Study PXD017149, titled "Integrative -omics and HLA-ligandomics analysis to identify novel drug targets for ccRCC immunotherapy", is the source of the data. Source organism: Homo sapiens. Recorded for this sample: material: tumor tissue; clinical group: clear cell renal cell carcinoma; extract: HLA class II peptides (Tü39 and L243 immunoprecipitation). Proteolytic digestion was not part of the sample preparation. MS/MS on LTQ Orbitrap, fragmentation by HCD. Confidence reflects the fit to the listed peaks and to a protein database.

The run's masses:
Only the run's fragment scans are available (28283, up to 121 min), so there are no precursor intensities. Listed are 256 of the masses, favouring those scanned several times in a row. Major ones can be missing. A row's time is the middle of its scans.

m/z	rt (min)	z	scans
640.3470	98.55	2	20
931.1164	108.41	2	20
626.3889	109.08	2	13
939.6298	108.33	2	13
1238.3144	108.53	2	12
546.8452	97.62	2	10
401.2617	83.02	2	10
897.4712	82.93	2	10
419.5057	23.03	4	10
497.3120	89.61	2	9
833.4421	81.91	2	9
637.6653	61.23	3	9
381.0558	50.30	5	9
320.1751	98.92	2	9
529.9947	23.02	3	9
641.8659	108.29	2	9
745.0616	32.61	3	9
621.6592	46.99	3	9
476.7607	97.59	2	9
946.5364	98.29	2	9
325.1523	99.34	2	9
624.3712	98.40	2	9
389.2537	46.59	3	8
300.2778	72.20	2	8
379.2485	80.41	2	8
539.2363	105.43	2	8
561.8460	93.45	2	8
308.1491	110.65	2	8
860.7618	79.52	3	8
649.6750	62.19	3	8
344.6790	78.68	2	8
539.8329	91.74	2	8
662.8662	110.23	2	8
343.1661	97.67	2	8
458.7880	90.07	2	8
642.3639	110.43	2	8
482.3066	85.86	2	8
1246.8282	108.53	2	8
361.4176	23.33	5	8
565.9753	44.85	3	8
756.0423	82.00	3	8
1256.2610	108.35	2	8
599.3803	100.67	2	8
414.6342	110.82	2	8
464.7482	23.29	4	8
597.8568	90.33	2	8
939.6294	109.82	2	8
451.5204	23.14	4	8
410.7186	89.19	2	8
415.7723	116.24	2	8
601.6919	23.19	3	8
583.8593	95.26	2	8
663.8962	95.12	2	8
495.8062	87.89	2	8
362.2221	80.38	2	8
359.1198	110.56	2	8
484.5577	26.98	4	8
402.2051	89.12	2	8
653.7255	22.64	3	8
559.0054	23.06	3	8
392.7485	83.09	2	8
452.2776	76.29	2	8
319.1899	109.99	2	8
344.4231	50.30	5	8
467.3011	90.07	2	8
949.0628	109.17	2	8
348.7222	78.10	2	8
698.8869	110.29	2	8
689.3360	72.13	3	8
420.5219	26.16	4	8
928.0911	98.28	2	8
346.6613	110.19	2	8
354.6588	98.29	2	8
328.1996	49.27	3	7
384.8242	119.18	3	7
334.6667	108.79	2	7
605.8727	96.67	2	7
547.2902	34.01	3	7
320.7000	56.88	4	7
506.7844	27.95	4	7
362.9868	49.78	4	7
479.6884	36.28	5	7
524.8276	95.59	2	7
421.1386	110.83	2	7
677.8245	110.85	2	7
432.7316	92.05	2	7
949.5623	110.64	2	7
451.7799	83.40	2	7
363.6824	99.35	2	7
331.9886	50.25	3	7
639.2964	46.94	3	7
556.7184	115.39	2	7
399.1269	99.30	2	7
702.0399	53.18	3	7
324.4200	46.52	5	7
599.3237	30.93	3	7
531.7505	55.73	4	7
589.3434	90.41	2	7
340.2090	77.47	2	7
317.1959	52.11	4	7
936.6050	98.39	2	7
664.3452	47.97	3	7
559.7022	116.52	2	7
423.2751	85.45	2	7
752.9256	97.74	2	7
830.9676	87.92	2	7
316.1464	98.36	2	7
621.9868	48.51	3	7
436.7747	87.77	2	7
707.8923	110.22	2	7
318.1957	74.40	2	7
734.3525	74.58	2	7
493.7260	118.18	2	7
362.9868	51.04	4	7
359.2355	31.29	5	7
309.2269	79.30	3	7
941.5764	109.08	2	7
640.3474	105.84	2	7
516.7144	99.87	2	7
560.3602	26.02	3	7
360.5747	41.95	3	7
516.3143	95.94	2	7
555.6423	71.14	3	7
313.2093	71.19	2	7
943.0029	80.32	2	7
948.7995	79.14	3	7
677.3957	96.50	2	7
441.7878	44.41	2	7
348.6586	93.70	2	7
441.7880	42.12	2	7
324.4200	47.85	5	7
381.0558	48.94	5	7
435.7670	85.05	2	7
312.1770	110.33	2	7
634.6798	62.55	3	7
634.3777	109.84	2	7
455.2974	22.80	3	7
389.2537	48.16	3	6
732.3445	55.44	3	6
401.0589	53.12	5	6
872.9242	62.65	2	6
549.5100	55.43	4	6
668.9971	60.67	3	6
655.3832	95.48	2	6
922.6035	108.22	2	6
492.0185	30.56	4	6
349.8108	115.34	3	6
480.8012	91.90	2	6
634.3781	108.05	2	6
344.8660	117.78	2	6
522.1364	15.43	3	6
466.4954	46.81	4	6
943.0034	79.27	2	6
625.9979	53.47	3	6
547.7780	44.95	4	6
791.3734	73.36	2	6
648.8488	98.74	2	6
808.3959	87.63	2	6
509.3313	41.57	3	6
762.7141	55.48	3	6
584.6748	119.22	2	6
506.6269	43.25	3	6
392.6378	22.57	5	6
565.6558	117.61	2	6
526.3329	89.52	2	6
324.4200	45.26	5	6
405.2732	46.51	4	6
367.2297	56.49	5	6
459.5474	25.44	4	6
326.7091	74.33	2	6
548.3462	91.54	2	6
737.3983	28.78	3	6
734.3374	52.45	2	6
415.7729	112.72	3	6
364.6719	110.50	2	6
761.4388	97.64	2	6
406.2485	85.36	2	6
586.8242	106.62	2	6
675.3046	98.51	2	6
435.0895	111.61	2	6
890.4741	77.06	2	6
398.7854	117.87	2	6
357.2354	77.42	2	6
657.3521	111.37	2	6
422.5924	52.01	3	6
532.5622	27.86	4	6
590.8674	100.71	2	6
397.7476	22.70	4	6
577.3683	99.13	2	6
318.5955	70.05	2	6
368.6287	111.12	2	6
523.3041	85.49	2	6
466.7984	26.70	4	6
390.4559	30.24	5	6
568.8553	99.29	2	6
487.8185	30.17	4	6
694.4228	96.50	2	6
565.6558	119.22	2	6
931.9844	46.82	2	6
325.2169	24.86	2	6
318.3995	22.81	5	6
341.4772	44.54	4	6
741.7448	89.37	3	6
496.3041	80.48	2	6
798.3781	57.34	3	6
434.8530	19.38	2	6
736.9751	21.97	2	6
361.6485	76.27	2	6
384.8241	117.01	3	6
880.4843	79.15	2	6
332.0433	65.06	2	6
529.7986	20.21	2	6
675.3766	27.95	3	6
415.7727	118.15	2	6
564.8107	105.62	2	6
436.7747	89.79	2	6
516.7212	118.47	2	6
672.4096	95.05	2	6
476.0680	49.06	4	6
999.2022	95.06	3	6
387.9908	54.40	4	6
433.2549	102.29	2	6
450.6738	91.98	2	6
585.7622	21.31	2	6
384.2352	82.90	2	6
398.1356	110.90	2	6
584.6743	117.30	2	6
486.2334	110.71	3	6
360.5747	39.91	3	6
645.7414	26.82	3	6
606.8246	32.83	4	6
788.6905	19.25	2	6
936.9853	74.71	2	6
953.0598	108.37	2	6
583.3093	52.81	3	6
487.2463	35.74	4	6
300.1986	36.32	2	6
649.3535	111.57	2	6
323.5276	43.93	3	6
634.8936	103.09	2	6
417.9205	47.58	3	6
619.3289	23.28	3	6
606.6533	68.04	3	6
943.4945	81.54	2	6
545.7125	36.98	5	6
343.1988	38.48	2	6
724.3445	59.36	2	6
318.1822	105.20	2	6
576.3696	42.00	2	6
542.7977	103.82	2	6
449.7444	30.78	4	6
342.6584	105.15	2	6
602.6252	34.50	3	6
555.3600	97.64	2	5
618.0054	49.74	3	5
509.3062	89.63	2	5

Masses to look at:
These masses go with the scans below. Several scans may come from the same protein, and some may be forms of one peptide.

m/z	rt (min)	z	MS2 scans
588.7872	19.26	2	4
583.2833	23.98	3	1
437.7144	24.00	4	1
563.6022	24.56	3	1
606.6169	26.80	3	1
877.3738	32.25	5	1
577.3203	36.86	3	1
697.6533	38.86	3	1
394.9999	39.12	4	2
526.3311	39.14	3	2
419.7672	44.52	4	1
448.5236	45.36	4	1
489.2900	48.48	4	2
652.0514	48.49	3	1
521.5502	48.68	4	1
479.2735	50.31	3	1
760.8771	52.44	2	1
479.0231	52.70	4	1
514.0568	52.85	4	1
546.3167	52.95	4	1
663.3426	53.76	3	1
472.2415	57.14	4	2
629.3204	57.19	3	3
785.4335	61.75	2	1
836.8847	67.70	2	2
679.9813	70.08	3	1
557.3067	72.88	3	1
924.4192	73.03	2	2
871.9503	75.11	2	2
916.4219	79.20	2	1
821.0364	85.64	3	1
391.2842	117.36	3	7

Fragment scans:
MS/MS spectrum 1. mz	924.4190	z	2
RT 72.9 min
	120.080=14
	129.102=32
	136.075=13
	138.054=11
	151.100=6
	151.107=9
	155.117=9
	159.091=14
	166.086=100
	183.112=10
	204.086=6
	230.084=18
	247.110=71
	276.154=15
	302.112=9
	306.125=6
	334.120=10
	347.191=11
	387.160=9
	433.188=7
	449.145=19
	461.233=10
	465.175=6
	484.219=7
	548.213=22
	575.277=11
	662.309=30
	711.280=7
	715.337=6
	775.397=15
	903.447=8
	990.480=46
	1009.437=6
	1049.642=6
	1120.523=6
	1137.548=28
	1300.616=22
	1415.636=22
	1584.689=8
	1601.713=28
Candidate: VM[+15.9949]WDYFSQLSNNAKE
Assignment confidence: 99%
Annotation:
imm F 120.080
imm Y 136.075
imm W 159.091
b2-CH4SO+ 183.112
b2+ 247.110
y2+ 276.154
int. WD 302.112
int. M[+15.9949]W-CO 306.125
int. M[+15.9949]W 334.120
y3+ 347.191
int. SNNA 387.160
b3+ 433.188
int. M[+15.9949]WD 449.145
y4+ 461.233
int. WDY 465.175
b4-CH4SO+ 484.219
b4+ 548.213
y5+ 575.277
y6+ 662.309
b5+ 711.280
y7+ 775.397
y8+ 903.447
y9+ 990.480
b8-CH4SO+ 1009.437
y10-NH3+ 1120.523
y10+ 1137.548
y11+ 1300.616
y12+ 1415.636
y13-NH3+ 1584.689
y13+ 1601.713

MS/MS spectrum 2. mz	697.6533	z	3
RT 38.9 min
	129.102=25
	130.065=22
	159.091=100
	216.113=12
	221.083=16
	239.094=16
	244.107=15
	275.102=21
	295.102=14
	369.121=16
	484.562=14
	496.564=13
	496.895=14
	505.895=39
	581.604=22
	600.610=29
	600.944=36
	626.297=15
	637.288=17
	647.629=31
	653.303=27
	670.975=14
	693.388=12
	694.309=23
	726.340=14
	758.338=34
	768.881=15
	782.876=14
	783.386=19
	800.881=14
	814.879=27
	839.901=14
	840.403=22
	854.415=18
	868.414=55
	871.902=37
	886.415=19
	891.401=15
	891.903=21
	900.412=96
Candidate: ERPSAYM[+15.9949]REHNQLNGWS
Assignment confidence: 90%
Annotation:
imm W 159.091
b10++ 637.288
b11++ 694.309
b12++ 758.338
b13++ 814.879
b14++ 871.902
b15-H2O++ 891.401
b15-NH3++ 891.903
b15++ 900.412

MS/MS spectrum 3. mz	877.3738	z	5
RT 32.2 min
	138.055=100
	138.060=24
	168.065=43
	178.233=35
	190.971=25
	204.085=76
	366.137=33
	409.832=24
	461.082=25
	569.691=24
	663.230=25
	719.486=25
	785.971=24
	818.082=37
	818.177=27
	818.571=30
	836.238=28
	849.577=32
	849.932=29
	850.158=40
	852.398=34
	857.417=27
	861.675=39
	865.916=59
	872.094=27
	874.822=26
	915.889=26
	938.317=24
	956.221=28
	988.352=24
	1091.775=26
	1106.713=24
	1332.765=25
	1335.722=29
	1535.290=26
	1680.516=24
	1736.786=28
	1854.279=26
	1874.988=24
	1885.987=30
Candidate: no peptide assigned

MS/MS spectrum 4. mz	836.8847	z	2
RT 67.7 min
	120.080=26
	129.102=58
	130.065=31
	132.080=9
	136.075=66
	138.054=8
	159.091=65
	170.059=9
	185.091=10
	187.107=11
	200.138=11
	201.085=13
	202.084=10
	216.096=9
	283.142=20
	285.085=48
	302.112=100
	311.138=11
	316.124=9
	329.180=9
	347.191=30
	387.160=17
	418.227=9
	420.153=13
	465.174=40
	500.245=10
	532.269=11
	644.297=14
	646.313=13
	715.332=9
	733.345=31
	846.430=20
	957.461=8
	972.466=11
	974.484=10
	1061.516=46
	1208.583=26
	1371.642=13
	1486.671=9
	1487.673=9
Candidate: WDYFSQLSNNAKEA
Assignment confidence: 99%
Annotation:
imm F 120.080
imm Y 136.075
imm W 159.091
int. AK 200.138
y2-H2O+ 201.085
int. SQ 216.096
int. YF-CO 283.142
b2+ 302.112
int. YF 311.138
int. SNN 316.124
y3-H2O+ 329.180
y3+ 347.191
int. SNNA 387.160
y4+ 418.227
b3+ 465.174
y5+ 532.269
y6+ 646.313
y7-H2O+ 715.332
y7+ 733.345
y8+ 846.430
y9-NH3+ 957.461
y9+ 974.484
y10+ 1061.516
y11+ 1208.583
y12+ 1371.642
y13+ 1486.671
y13+ iso1 1487.673

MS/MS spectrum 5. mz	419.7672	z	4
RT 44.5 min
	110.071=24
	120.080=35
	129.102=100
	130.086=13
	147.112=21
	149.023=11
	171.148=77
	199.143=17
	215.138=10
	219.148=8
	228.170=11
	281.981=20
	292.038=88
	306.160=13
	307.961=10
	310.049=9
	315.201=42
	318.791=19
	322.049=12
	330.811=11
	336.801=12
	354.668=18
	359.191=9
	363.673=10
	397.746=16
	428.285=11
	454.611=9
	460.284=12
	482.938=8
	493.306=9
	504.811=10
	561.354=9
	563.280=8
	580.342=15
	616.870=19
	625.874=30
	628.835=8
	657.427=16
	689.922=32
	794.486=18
Candidate: VVVKEITIHTKLPAK
Assignment confidence: 99%
Annotation:
imm H 110.071
y1-H2O+ 129.102
y1-NH3+ 130.086
y1+ 147.112
a2+ 171.148
b2+ 199.143
int. IT 215.138
int. VK 228.170
y3+ 315.201
y7++ 397.746
y4+ 428.285
y12+++ 460.284
y13+++ 493.306
y9++ 504.811
y10++ 561.354
y11-H2O++ 616.870
y11++ 625.874
y6+ 657.427
y12++ 689.922
y7+ 794.486

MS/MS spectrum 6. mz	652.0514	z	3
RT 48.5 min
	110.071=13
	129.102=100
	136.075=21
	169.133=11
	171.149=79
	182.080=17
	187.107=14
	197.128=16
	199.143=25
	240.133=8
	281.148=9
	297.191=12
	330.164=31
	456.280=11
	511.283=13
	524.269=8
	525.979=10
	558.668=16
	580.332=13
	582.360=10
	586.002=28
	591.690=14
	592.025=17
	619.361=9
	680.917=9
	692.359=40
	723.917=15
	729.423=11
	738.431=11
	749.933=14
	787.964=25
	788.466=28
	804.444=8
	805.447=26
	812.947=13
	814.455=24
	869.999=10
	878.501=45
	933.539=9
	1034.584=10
Candidate: VVKEITIHTKLPAKDVY
Assignment confidence: 99%
Annotation:
imm H 110.071
imm Y 136.075
a2+ 171.149
y1+ 182.080
b2+ 199.143
y2+ 281.148
int. PAK 297.191
b4+ 456.280
int. PAKDV 511.283
y4+ 524.269
y15+++ 586.002
y6+ 692.359
y13++ 749.933
y7+ 805.447
y14++ 814.455
y15++ 878.501
y8+ 933.539
y9+ 1034.584

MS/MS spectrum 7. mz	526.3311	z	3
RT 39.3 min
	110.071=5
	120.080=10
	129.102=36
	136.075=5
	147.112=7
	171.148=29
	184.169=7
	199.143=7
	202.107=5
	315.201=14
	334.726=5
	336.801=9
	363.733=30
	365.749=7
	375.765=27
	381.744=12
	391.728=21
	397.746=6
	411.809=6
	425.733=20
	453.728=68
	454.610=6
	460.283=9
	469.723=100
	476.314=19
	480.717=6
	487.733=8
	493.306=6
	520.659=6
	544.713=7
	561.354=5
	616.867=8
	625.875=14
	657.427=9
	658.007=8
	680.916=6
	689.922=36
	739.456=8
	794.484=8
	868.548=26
Against scan 5, this peptide measures about 99.07 Da lighter. The peaks in common include that scan's y6+, y7+, y7++, y10++, y11++, y12++, y12+++ and y13+++.
Candidate: VVKEITIHTKLPAK
Assignment confidence: 99%
Annotation:
imm H 110.071
y1-H2O+ 129.102
y1+ 147.112
a2+ 171.148
b2+ 199.143
y3+ 315.201
y7++ 397.746
y12+++ 460.283
y13+++ 493.306
y10++ 561.354
y11-H2O++ 616.867
y11++ 625.875
y6+ 657.427
y12-H2O++ 680.916
y12++ 689.922
y13++ 739.456
y7+ 794.484

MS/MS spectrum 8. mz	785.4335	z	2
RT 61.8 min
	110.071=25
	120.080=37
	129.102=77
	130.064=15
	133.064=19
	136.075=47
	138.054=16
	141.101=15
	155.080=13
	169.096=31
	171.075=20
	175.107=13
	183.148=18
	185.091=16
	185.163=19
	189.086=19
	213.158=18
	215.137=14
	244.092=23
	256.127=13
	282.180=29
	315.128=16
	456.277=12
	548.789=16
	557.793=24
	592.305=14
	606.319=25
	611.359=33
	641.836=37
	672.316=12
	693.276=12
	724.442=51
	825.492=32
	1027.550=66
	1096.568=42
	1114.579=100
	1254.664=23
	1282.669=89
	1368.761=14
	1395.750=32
Candidate: GRVQAVLTSDSPALVG
Assignment confidence: 99%
Annotation:
int. PA-CO 141.101
int. PA 169.096
int. TS-H2O 171.075
y2+ 175.107
int. SP 185.091
int. VL-CO 185.163
int. TS 189.086
int. VL 213.158
int. LT 215.137
int. SPA 256.127
int. PAL 282.180
y5+ 456.277
b11-H2O++ 548.789
b11++ 557.793
b12++ 606.319
b6+ 611.359
b13++ 641.836
b7+ 724.442
b8+ 825.492
b10+ 1027.550
b11-H2O+ 1096.568
b11+ 1114.579
b13+ 1282.669
b14+ 1395.750

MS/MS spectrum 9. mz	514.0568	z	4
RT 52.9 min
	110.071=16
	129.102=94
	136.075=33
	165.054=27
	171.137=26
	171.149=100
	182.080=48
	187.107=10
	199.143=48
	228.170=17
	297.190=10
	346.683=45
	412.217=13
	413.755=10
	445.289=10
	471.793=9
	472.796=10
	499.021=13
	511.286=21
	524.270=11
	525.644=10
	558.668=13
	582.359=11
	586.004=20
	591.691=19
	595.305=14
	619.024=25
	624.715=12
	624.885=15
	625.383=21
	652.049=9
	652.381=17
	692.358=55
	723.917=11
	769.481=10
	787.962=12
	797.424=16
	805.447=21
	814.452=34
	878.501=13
Against scan 6, the neutral mass is about 99.07 Da heavier. Shared peaks include scan 6's b2+, y1+, y4+, y6+, y7+, y14++, y15++ and y15+++.
Candidate: VVVKEITIHTKLPAKDVY
Assignment confidence: 99%
Annotation:
imm H 110.071
imm Y 136.075
a2+ 171.149
y1+ 182.080
b2+ 199.143
int. VK 228.170
int. PAK 297.190
y6++ 346.683
int. PAKD 412.217
int. PAKDV 511.286
y4+ 524.270
y15+++ 586.004
b16+++ 591.691
y5+ 595.305
y16+++ 619.024
b17+++ 624.715
b11++ 624.885
b11++ iso1 625.383
y17+++ 652.049
y17+++ iso1 652.381
y6+ 692.358
b7+ 769.481
y7+ 805.447
y14++ 814.452
y15++ 878.501

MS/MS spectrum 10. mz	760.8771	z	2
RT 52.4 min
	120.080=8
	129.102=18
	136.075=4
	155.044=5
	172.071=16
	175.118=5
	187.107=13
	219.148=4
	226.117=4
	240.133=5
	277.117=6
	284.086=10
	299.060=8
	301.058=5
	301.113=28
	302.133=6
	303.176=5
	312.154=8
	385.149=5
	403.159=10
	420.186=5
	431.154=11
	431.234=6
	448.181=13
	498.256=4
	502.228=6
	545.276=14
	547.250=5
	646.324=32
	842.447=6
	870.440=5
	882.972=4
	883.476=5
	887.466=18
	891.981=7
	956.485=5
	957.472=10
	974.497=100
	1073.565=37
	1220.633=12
Candidate: GNEFVSQLTNQQR
Assignment confidence: 99%
Annotation:
imm F 120.080
b2-NH3+ 155.044
b2+ 172.071
y1+ 175.118
int. VS 187.107
int. EF 277.117
b3-NH3+ 284.086
b3+ 301.113
y2+ 303.176
a4+ 420.186
b4-NH3+ 431.154
y3+ 431.234
b4+ 448.181
y4+ 545.276
b5+ 547.250
y5+ 646.324
y7-NH3+ 870.440
y7+ 887.466
y8-H2O+ 956.485
y8-NH3+ 957.472
y8+ 974.497
y9+ 1073.565
y10+ 1220.633

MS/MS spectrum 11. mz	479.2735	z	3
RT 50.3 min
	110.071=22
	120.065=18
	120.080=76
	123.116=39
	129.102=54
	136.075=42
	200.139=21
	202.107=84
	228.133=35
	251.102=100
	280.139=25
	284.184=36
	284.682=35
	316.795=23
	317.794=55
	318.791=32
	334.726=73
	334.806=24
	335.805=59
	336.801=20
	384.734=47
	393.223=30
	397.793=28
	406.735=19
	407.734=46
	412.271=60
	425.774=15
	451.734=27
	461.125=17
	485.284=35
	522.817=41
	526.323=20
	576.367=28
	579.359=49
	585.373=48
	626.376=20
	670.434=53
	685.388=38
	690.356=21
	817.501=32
Candidate: DYINIFPKRKAA
Assignment confidence: 90%
Annotation:
imm F 120.080
imm Y 136.075
a2+ 251.102
y9++ 522.817
y10++ 579.359
y6+ 670.434
y7+ 817.501

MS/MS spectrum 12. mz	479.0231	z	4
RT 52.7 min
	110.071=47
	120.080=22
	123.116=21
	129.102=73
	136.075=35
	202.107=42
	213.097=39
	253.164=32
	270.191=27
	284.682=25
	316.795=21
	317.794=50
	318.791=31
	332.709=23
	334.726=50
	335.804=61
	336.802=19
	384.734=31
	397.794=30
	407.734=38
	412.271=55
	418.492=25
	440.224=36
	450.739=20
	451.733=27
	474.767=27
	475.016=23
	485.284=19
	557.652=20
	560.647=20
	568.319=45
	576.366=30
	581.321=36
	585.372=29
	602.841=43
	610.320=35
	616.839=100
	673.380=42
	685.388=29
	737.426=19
Candidate: KDLRREISYAIKNIHG
Assignment confidence: 90%
Annotation:
imm H 110.071
imm Y 136.075
y2+ 213.097
y4+ 440.224
parent-NH3++++ 474.767
parent-NH3++++ iso1 475.016
y5+ 568.319
b9++ 581.321
b10++ 616.839
b11++ 673.380
b12++ 737.426

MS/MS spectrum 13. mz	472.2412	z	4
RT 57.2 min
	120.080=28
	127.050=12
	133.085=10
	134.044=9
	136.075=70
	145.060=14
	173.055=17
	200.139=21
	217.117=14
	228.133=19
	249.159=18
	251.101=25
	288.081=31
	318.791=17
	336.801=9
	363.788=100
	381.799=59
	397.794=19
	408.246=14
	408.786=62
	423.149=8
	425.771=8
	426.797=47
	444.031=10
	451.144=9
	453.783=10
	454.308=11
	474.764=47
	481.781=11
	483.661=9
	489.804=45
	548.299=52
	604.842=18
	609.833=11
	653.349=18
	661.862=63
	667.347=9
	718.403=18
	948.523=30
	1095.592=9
Candidate: DGDYINIFPKRKAAYD
Assignment confidence: 99%
Annotation:
imm F 120.080
y1+ 134.044
imm Y 136.075
a2+ 145.060
b2+ 173.055
int. KA 200.139
int. IN 228.133
b3+ 288.081
a4+ 423.149
b4+ 451.144
y8++ 474.764
y9++ 548.299
y10++ 604.842
y11-NH3++ 653.349
y11++ 661.862
y12++ 718.403
y8+ 948.523
y9+ 1095.592

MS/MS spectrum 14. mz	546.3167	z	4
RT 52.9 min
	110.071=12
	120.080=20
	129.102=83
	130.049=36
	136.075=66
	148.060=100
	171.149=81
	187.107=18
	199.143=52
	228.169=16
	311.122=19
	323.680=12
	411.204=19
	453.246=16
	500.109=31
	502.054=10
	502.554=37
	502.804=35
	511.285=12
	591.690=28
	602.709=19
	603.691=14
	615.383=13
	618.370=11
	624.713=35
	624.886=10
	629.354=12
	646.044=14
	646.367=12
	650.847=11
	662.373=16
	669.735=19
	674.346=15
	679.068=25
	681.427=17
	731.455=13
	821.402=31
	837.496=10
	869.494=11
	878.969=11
Against scan 9, the neutral mass is about 129.04 Da heavier. Recurring here: scan 9's b2+, b11++, b16+++ and b17+++. Shifted by that mass, divided by the ion's charge: that scan's y1+ to 311.122 (y2+ here), y6+ to 821.402 (y7+ here), y6++ to 411.204 (y7++ here), y14++ to 878.969 (y15++ here).
Candidate: VVVKEITIHTKLPAKDVYE
Assignment confidence: 90%
Annotation:
imm H 110.071
y1-H2O+ 130.049
imm Y 136.075
y1+ 148.060
a2+ 171.149
b2+ 199.143
int. VK 228.169
y2+ 311.122
y7++ 411.204
int. TIHT 453.246
int. PAKDV 511.285
b16+++ 591.690
b17+++ 624.713
b11++ 624.886
y11++ 650.847
int. PAKDVY 674.346
b18+++ 679.068
b12++ 681.427
y7+ 821.402
y15++ 878.969

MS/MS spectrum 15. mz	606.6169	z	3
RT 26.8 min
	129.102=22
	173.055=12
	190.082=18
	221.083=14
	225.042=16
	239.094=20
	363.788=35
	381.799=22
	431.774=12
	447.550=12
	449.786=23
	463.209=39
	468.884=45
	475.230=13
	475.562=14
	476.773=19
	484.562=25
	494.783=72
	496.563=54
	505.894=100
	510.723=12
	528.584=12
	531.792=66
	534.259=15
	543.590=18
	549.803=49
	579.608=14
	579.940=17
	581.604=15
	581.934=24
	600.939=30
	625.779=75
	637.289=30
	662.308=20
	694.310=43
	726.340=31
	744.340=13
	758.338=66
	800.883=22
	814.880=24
Against scan 2, the neutral mass is about 273.11 Da lighter. Recurring here: scan 2's b10++, b11++, b12++ and b13++.
Candidate: ERPSAYM[+15.9949]REHNQLNG
Assignment confidence: 90%
Annotation:
y2-NH3+ 173.055
y2+ 190.082
y8-H2O++ 475.230
parent-NH3+++ 600.939
b10++ 637.289
b11++ 694.310
b12++ 758.338
b13++ 814.880

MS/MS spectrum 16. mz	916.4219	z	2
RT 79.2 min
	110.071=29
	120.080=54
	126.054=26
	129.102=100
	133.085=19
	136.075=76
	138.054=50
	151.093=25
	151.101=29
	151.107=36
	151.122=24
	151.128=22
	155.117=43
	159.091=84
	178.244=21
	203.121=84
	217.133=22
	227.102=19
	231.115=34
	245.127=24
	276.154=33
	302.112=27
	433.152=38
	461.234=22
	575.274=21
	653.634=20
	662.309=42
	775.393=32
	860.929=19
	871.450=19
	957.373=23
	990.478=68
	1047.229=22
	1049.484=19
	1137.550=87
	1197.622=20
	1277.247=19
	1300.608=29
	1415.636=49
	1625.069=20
Relative to scan 1, this peptide measures about 15.99 Da lighter. Shared peaks include that scan's y4+, y5+, y6+, y7+, y9+, y10+, y11+ and y12+. Shifted by that mass: that scan's b2+ to 231.115.
Candidate: VMWDYFSQLSNNAKE
Assignment confidence: 99%
Annotation:
imm F 120.080
imm Y 136.075
imm W 159.091
a2+ 203.121
b2+ 231.115
y2+ 276.154
int. WD 302.112
int. MWD 433.152
y4+ 461.234
y5+ 575.274
y6+ 662.309
y7+ 775.393
y9+ 990.478
y10+ 1137.550
y11+ 1300.608
y12+ 1415.636

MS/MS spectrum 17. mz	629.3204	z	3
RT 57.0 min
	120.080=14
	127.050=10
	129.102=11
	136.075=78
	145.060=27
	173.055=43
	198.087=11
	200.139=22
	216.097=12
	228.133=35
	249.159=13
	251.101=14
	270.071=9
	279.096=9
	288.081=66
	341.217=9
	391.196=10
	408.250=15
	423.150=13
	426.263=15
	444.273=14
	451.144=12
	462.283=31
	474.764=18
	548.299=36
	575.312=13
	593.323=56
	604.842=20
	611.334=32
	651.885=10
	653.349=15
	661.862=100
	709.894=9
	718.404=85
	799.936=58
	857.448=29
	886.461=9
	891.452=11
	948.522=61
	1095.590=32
Same neutral mass as scan 13, in a different charge state and at about the same time. The peaks in common include that scan's b4+, y8+, y8++, y9+, y9++, y10++, y11++ and y12++.
Candidate: DGDYINIFPKRKAAYD
Assignment confidence: 90%
Annotation:
imm F 120.080
imm Y 136.075
a2+ 145.060
b2+ 173.055
int. KA 200.139
int. IN 228.133
b3-H2O+ 270.071
y2-H2O+ 279.096
b3+ 288.081
int. INI 341.217
int. YIN 391.196
a4+ 423.150
b4+ 451.144
y8++ 474.764
y9++ 548.299
y10++ 604.842
y11-NH3++ 653.349
y11++ 661.862
y12-NH3++ 709.894
y12++ 718.404
y13++ 799.936
y14++ 857.448
y8+ 948.522
y9+ 1095.590

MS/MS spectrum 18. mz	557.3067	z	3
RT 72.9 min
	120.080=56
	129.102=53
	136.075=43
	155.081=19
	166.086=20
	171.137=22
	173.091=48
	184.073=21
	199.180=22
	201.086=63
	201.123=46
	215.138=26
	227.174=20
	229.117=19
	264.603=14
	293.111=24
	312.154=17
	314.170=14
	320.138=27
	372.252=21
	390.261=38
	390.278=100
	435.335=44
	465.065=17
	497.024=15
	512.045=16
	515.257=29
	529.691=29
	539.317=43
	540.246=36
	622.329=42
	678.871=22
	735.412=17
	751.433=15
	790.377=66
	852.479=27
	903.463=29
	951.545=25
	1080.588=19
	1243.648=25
Candidate: AELIYEVTLKSFEK
Assignment confidence: 99%
Annotation:
imm F 120.080
y1-H2O+ 129.102
imm Y 136.075
a2+ 173.091
b2+ 201.086
b3+ 314.170
y10++ 622.329
y11++ 678.871
y12++ 735.412
y6+ 751.433
y7+ 852.479
y8+ 951.545
y9+ 1080.588
y10+ 1243.648

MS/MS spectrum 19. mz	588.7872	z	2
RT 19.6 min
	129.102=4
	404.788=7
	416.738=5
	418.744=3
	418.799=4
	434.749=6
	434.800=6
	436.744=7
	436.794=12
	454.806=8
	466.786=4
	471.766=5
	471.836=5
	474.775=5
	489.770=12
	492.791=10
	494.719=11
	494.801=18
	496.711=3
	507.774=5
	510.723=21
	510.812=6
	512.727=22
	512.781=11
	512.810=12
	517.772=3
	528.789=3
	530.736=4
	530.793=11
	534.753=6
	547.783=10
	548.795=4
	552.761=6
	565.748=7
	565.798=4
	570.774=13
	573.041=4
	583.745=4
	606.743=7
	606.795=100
Candidate: unidentified

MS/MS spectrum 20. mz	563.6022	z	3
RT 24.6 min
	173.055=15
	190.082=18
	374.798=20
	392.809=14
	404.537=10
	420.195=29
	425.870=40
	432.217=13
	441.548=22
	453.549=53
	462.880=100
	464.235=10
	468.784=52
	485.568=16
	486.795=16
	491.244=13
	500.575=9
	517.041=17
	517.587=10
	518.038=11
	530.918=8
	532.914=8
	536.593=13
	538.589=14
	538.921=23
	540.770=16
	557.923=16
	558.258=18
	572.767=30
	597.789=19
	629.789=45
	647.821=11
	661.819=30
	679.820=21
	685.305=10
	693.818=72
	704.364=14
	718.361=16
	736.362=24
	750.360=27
Relative to scan 15, the neutral mass is about 129.04 Da lighter. The peaks in common include that scan's y2+. Moved by the same mass, divided by the ion's charge: scan 15's b10++ to 572.767 (b9++ here), b11++ to 629.789 (b10++ here), b12++ to 693.818 (b11++ here), b13++ to 750.360 (b12++ here).
Candidate: RPSAYM[+15.9949]REHNQLNG
Assignment confidence: 90%
Annotation:
y2-NH3+ 173.055
y2+ 190.082
parent-NH3+++ 557.923
parent-NH3+++ iso1 558.258
b9++ 572.767
b10++ 629.789
b11-NH3++ 685.305
b11++ 693.818
b12++ 750.360

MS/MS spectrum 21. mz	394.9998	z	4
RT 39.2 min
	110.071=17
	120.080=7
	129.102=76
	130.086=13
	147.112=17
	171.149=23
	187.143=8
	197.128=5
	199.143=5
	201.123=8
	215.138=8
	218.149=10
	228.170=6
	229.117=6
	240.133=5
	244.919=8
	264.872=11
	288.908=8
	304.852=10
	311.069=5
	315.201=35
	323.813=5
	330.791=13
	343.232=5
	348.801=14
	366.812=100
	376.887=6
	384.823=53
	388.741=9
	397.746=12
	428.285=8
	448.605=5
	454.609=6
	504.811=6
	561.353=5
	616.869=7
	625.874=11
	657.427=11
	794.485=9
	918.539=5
The same neutral mass as scan 7, in a different charge state and at about the same time. Shared peaks include that scan's b2+, y1+, y3+, y6+, y7+, y7++, y10++ and y11++.
Candidate: VVKEITIHTKLPAK
Assignment confidence: 99%
Annotation:
imm H 110.071
y1-H2O+ 129.102
y1-NH3+ 130.086
y1+ 147.112
a2+ 171.149
b2+ 199.143
y2-NH3+ 201.123
y2+ 218.149
y3+ 315.201
int. TKL 343.232
y7-H2O++ 388.741
y7++ 397.746
y4+ 428.285
y9++ 504.811
y10++ 561.353
y11-H2O++ 616.869
y11++ 625.874
y6+ 657.427
y7+ 794.485

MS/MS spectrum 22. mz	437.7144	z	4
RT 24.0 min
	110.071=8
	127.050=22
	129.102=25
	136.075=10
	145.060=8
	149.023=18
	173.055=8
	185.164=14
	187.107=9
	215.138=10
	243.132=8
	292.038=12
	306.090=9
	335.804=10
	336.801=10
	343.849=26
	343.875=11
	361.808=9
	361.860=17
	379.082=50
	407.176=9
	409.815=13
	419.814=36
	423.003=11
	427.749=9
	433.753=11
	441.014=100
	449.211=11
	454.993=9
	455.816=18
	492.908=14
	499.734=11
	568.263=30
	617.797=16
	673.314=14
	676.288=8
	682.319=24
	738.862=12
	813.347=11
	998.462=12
Candidate: GDVIEVHGKHEERQD
Assignment confidence: 99%
Annotation:
imm H 110.071
a2+ 145.060
b2+ 173.055
y6++ 407.176
y12+++ 492.908
y8++ 499.734
y9++ 568.263
y10++ 617.797
y11-H2O++ 673.314
y5+ 676.288
y11++ 682.319
y12++ 738.862
y6+ 813.347
y8+ 998.462

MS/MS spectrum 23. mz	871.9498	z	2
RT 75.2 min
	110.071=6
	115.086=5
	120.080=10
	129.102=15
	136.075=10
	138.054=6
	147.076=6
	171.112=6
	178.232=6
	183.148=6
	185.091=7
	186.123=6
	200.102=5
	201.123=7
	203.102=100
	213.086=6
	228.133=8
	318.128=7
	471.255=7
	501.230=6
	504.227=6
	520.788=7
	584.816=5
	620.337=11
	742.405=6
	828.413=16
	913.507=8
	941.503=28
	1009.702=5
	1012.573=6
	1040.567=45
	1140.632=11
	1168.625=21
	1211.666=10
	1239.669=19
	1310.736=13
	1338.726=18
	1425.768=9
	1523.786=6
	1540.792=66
Candidate: NVERLSELVQAVSDPS
Assignment confidence: 99%
Annotation:
int. AV 171.112
y2-H2O+ 185.091
a2+ 186.123
int. QA 200.102
int. LS 201.123
y2+ 203.102
int. DP 213.086
int. VQ 228.133
y3+ 318.128
b8++ 471.255
y5+ 504.227
b9++ 520.788
b10++ 584.816
b11++ 620.337
b7+ 828.413
a8+ 913.507
b8+ 941.503
a9+ 1012.573
b9+ 1040.567
a10+ 1140.632
b10+ 1168.625
a11+ 1211.666
b11+ 1239.669
a12+ 1310.736
b12+ 1338.726
b13+ 1425.768
b14+ 1540.792

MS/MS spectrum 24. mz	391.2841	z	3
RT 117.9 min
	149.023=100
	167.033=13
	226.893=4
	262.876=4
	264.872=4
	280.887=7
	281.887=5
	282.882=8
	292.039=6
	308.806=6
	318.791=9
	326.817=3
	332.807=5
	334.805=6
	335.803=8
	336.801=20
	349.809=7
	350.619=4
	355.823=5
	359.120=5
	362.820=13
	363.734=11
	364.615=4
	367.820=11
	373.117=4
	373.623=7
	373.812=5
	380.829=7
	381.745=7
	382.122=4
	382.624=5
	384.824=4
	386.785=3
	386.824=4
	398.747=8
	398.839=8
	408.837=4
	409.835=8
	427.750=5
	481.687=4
Candidate: not identified

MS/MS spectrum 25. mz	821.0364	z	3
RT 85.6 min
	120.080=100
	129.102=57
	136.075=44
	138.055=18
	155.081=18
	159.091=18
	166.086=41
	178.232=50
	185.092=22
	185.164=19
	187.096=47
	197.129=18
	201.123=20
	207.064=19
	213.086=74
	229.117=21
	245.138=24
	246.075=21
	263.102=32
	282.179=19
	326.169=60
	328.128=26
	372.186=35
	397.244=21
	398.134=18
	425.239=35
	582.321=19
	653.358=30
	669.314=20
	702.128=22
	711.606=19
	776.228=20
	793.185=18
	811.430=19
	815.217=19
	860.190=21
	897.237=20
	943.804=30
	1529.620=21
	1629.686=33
Candidate: DGKAPLATGEDDDDEVPDLVENF
Assignment confidence: 90%
Annotation:
imm F 120.080
y1+ 166.086
y2-NH3+ 263.102
int. APL 282.179
int. EVP 326.169
b4+ 372.186
int. VPDL 425.239
b6+ 582.321
b7+ 653.358
b9+ 811.430
b15+ 1529.620

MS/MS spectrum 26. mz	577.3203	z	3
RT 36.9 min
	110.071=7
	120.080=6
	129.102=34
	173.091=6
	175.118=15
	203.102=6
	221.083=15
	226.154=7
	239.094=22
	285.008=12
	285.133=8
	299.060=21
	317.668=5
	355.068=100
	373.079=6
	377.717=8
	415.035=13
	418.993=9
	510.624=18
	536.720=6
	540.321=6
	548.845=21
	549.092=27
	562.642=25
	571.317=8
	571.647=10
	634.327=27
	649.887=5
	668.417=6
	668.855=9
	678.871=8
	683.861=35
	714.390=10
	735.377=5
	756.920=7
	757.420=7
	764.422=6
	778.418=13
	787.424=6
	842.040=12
Candidate: AEQLRRQLTPYAQR
Assignment confidence: 90%
Annotation:
a2+ 173.091
y1+ 175.118
y5++ 317.668
b6++ 377.717
y12+++ 510.624
parent-H2O+++ 571.317
parent-NH3+++ 571.647
y5+ 634.327
b11++ 678.871
b12++ 714.390
y6+ 735.377
y12-NH3++ 756.920
y12-NH3++ iso1 757.420
b13++ 778.418

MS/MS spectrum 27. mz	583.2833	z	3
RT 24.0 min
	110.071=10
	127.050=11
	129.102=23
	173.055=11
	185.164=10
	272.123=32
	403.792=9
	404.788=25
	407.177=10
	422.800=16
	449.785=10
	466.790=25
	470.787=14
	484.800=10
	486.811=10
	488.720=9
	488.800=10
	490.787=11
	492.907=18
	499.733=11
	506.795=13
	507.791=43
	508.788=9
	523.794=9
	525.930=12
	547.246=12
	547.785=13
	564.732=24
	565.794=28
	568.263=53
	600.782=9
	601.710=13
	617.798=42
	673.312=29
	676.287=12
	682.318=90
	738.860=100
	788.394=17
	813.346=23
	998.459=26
Same neutral mass as scan 22, in a different charge state and at about the same time. Recurring here: scan 22's y6++, y8+, y8++, y9++, y10++, y11++, y12++ and y12+++.
Candidate: GDVIEVHGKHEERQD
Assignment confidence: 99%
Annotation:
imm H 110.071
b2+ 173.055
b3+ 272.123
y6++ 407.177
y12+++ 492.907
y8++ 499.733
y13+++ 525.930
y4+ 547.246
y9++ 568.263
y10++ 617.798
y11-H2O++ 673.312
y5+ 676.287
y11++ 682.318
y12++ 738.860
y13++ 788.394
y6+ 813.346
y8+ 998.459

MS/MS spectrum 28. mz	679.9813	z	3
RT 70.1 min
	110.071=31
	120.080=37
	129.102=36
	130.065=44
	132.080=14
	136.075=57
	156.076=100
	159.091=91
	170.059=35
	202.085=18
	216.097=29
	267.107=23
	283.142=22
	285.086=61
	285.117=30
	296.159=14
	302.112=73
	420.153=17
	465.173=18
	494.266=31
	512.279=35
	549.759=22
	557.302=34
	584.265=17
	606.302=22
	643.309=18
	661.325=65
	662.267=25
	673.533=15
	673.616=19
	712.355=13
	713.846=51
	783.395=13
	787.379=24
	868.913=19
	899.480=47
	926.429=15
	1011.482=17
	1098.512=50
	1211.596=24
Relative to scan 4, the neutral mass is about 365.17 Da heavier. Recurring here: scan 4's b2+ and b3+. Shifted by that mass: that scan's y3+ to 712.355 (y6+ here), y4+ to 783.395 (y7+ here), y6+ to 1011.482 (y9+ here), y7+ to 1098.512 (y10+ here), y8+ to 1211.596 (y11+ here).
Candidate: WDYFSQLSNNAKEAVEH
Assignment confidence: 99%
Annotation:
imm H 110.071
imm F 120.080
imm Y 136.075
y1+ 156.076
imm W 159.091
int. SQ 216.097
y2-H2O+ 267.107
y2+ 285.117
b2+ 302.112
b3+ 465.173
y10++ 549.759
y5+ 584.265
y11++ 606.302
y12-H2O++ 661.325
y6+ 712.355
y13++ 713.846
y7+ 783.395
y14++ 787.379
y15++ 868.913
y16++ 926.429
y9+ 1011.482
y10+ 1098.512
y11+ 1211.596

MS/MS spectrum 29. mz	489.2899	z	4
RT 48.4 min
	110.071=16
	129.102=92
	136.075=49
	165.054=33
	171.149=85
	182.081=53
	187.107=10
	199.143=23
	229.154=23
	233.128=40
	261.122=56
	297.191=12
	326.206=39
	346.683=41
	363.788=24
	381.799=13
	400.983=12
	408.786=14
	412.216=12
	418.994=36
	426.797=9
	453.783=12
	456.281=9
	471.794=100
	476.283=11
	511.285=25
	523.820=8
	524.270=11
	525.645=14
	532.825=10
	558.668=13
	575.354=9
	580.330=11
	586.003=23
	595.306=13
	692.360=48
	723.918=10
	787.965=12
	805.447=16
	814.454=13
The same neutral mass as scan 6, at another charge and at about the same time. Shared peaks include that scan's b2+, b4+, y1+, y4+, y6+, y7+, y14++ and y15+++.
Candidate: VVKEITIHTKLPAKDVY
Assignment confidence: 99%
Annotation:
imm H 110.071
imm Y 136.075
a2+ 171.149
y1+ 182.081
b2+ 199.143
int. PAK 297.191
y6++ 346.683
int. PAKD 412.216
b4+ 456.281
int. PAKDV 511.285
y4+ 524.270
b15+++ 558.668
b10++ 575.354
y15+++ 586.003
y5+ 595.306
y6+ 692.360
y7+ 805.447
y14++ 814.454

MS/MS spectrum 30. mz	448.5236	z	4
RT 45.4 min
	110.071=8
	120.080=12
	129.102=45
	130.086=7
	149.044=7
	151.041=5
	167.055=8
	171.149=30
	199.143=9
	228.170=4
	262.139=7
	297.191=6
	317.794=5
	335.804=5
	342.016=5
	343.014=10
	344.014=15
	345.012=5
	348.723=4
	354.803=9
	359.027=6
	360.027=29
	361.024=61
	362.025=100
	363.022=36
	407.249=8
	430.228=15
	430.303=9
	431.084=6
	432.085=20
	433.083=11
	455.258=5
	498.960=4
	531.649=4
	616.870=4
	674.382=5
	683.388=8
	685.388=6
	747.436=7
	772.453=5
Compared with scan 5, the neutral mass is about 115.03 Da heavier. The peaks in common include that scan's b2+. Shifted by that mass, divided by the ion's charge: that scan's y1+ to 262.139 (y2+ here), y3+ to 430.228 (y4+ here), y6+ to 772.453 (y7+ here), y7++ to 455.258 (y8++ here), y11++ to 683.388 (y12++ here).
Candidate: VVVKEITIHTKLPAKD
Assignment confidence: 90%
Annotation:
imm H 110.071
a2+ 171.149
b2+ 199.143
y2+ 262.139
y4+ 430.228
y8++ 455.258
y14+++ 531.649
y12-H2O++ 674.382
y12++ 683.388
y13++ 747.436
y7+ 772.453

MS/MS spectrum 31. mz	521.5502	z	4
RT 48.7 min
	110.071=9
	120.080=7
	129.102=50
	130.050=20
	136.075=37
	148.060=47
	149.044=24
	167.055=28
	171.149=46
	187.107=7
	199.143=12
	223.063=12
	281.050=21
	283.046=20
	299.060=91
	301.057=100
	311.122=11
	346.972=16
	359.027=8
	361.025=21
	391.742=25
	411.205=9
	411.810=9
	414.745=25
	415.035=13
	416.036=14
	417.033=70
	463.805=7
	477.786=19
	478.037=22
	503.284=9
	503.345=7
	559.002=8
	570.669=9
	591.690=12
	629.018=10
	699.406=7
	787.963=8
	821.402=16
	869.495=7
Against scan 14, the neutral mass is about 99.07 Da lighter. Shared peaks include that scan's b2+, y1+, y2+, y7+ and y7++. Moved by the same mass, divided by the ion's charge: that scan's b17+++ to 591.690 (b16+++ here).
Candidate: VVKEITIHTKLPAKDVYE
Assignment confidence: 60%
Annotation:
imm H 110.071
y1-H2O+ 130.050
imm Y 136.075
y1+ 148.060
a2+ 171.149
b2+ 199.143
y2+ 311.122
y7++ 411.205
b16+++ 591.690
y16+++ 629.018
y7+ 821.402

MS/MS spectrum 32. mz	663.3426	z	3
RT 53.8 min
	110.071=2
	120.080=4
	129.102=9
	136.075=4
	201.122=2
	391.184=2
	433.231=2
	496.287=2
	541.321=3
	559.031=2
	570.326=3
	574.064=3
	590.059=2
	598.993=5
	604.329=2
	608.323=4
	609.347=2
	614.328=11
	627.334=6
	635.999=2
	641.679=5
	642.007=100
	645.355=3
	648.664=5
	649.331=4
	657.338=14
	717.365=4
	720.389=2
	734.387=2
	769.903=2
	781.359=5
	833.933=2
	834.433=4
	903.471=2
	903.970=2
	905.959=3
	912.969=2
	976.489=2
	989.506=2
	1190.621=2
Candidate: [-17.0265]-QAEQLRRQLTPYAQRM[+15.9949]
Assignment confidence: 90%
Annotation:
imm Y 136.075
y6++ 391.184
b7++ 433.231
b10++ 604.329
parent-CH4SO+++ 642.007
parent-H2O+++ 657.338
y6-CH4SO+ 717.365
b12++ 734.387
b13++ 769.903
y6+ 781.359
b14++ 833.933
b14++ iso1 834.433
y14++ 903.471
y14++ iso1 903.970
b8-NH3+ 976.489
b10-NH3+ 1190.621

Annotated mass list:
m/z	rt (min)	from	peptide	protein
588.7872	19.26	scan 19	unknown	-
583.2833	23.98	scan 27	GDVIEVHGKHEERQD	CRYAB
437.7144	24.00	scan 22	GDVIEVHGKHEERQD	CRYAB
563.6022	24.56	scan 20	RPSAYM[+15.9949]REHNQLNG	GPNMB
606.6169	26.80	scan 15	ERPSAYM[+15.9949]REHNQLNG	GPNMB
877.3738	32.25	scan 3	unknown	-
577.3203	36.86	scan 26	AEQLRRQLTPYAQR	APOA4
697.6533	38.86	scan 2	ERPSAYM[+15.9949]REHNQLNGWS	GPNMB
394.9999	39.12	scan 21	VVKEITIHTKLPAK	PODXL
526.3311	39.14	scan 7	VVKEITIHTKLPAK	PODXL
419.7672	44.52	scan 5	VVVKEITIHTKLPAK	PODXL
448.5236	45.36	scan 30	VVVKEITIHTKLPAKD	PODXL
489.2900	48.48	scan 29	VVKEITIHTKLPAKDVY	PODXL
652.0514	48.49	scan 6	VVKEITIHTKLPAKDVY	PODXL
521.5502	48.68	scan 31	VVKEITIHTKLPAKDVYE (uncertain)	PODXL, if the peptide is right
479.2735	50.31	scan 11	DYINIFPKRKAA	ADGRL4
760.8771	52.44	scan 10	GNEFVSQLTNQQR	ANGPT2
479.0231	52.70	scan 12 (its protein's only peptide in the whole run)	KDLRREISYAIKNIHG	DNM2 (rests on one peptide)
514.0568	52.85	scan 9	VVVKEITIHTKLPAKDVY	PODXL
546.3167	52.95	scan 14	VVVKEITIHTKLPAKDVYE	PODXL
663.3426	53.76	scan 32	[-17.0265]-QAEQLRRQLTPYAQRM[+15.9949]	APOA4
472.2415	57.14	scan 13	DGDYINIFPKRKAAYD	ADGRL4
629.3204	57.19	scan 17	DGDYINIFPKRKAAYD	ADGRL4
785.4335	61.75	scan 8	GRVQAVLTSDSPALVG	GPNMB
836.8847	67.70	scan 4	WDYFSQLSNNAKEA	APOA4
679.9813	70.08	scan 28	WDYFSQLSNNAKEAVEH	APOA4
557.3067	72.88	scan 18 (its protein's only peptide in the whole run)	AELIYEVTLKSFEK	FKBP5 (rests on one peptide)
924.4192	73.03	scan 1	VM[+15.9949]WDYFSQLSNNAKE	APOA4
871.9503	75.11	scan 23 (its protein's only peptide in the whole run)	NVERLSELVQAVSDPS	TPP1 (rests on one peptide)
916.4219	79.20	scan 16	VMWDYFSQLSNNAKE	APOA4
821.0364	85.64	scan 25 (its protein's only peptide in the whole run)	DGKAPLATGEDDDDEVPDLVENF	BTF3 (rests on one peptide)
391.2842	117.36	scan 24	unknown	-

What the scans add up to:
- Scans 1, 4, 16, 26, 28 and 32: 5 peptides of Apolipoprotein A-IV (APOA4, P06727). These scans cover residues 30-48 and 149-164 of its 396 residues.
- Scans 2, 8, 15 and 20: 4 peptides of Transmembrane glycoprotein NMB (GPNMB, Q14956). These scans cover residues 32-48 and 76-91 of its 572 residues.
- Scans 5, 6, 7, 9, 14, 21, 29 and 30: 6 peptides of Podocalyxin (PODXL, O00592). These scans cover residues 408-426 of its 558 residues. Scan 31 may belong here too.
- Scans 11, 13 and 17: 2 peptides of Adhesion G protein-coupled receptor L4 (ADGRL4, Q9HBW9). These scans cover residues 275-290 of its 690 residues.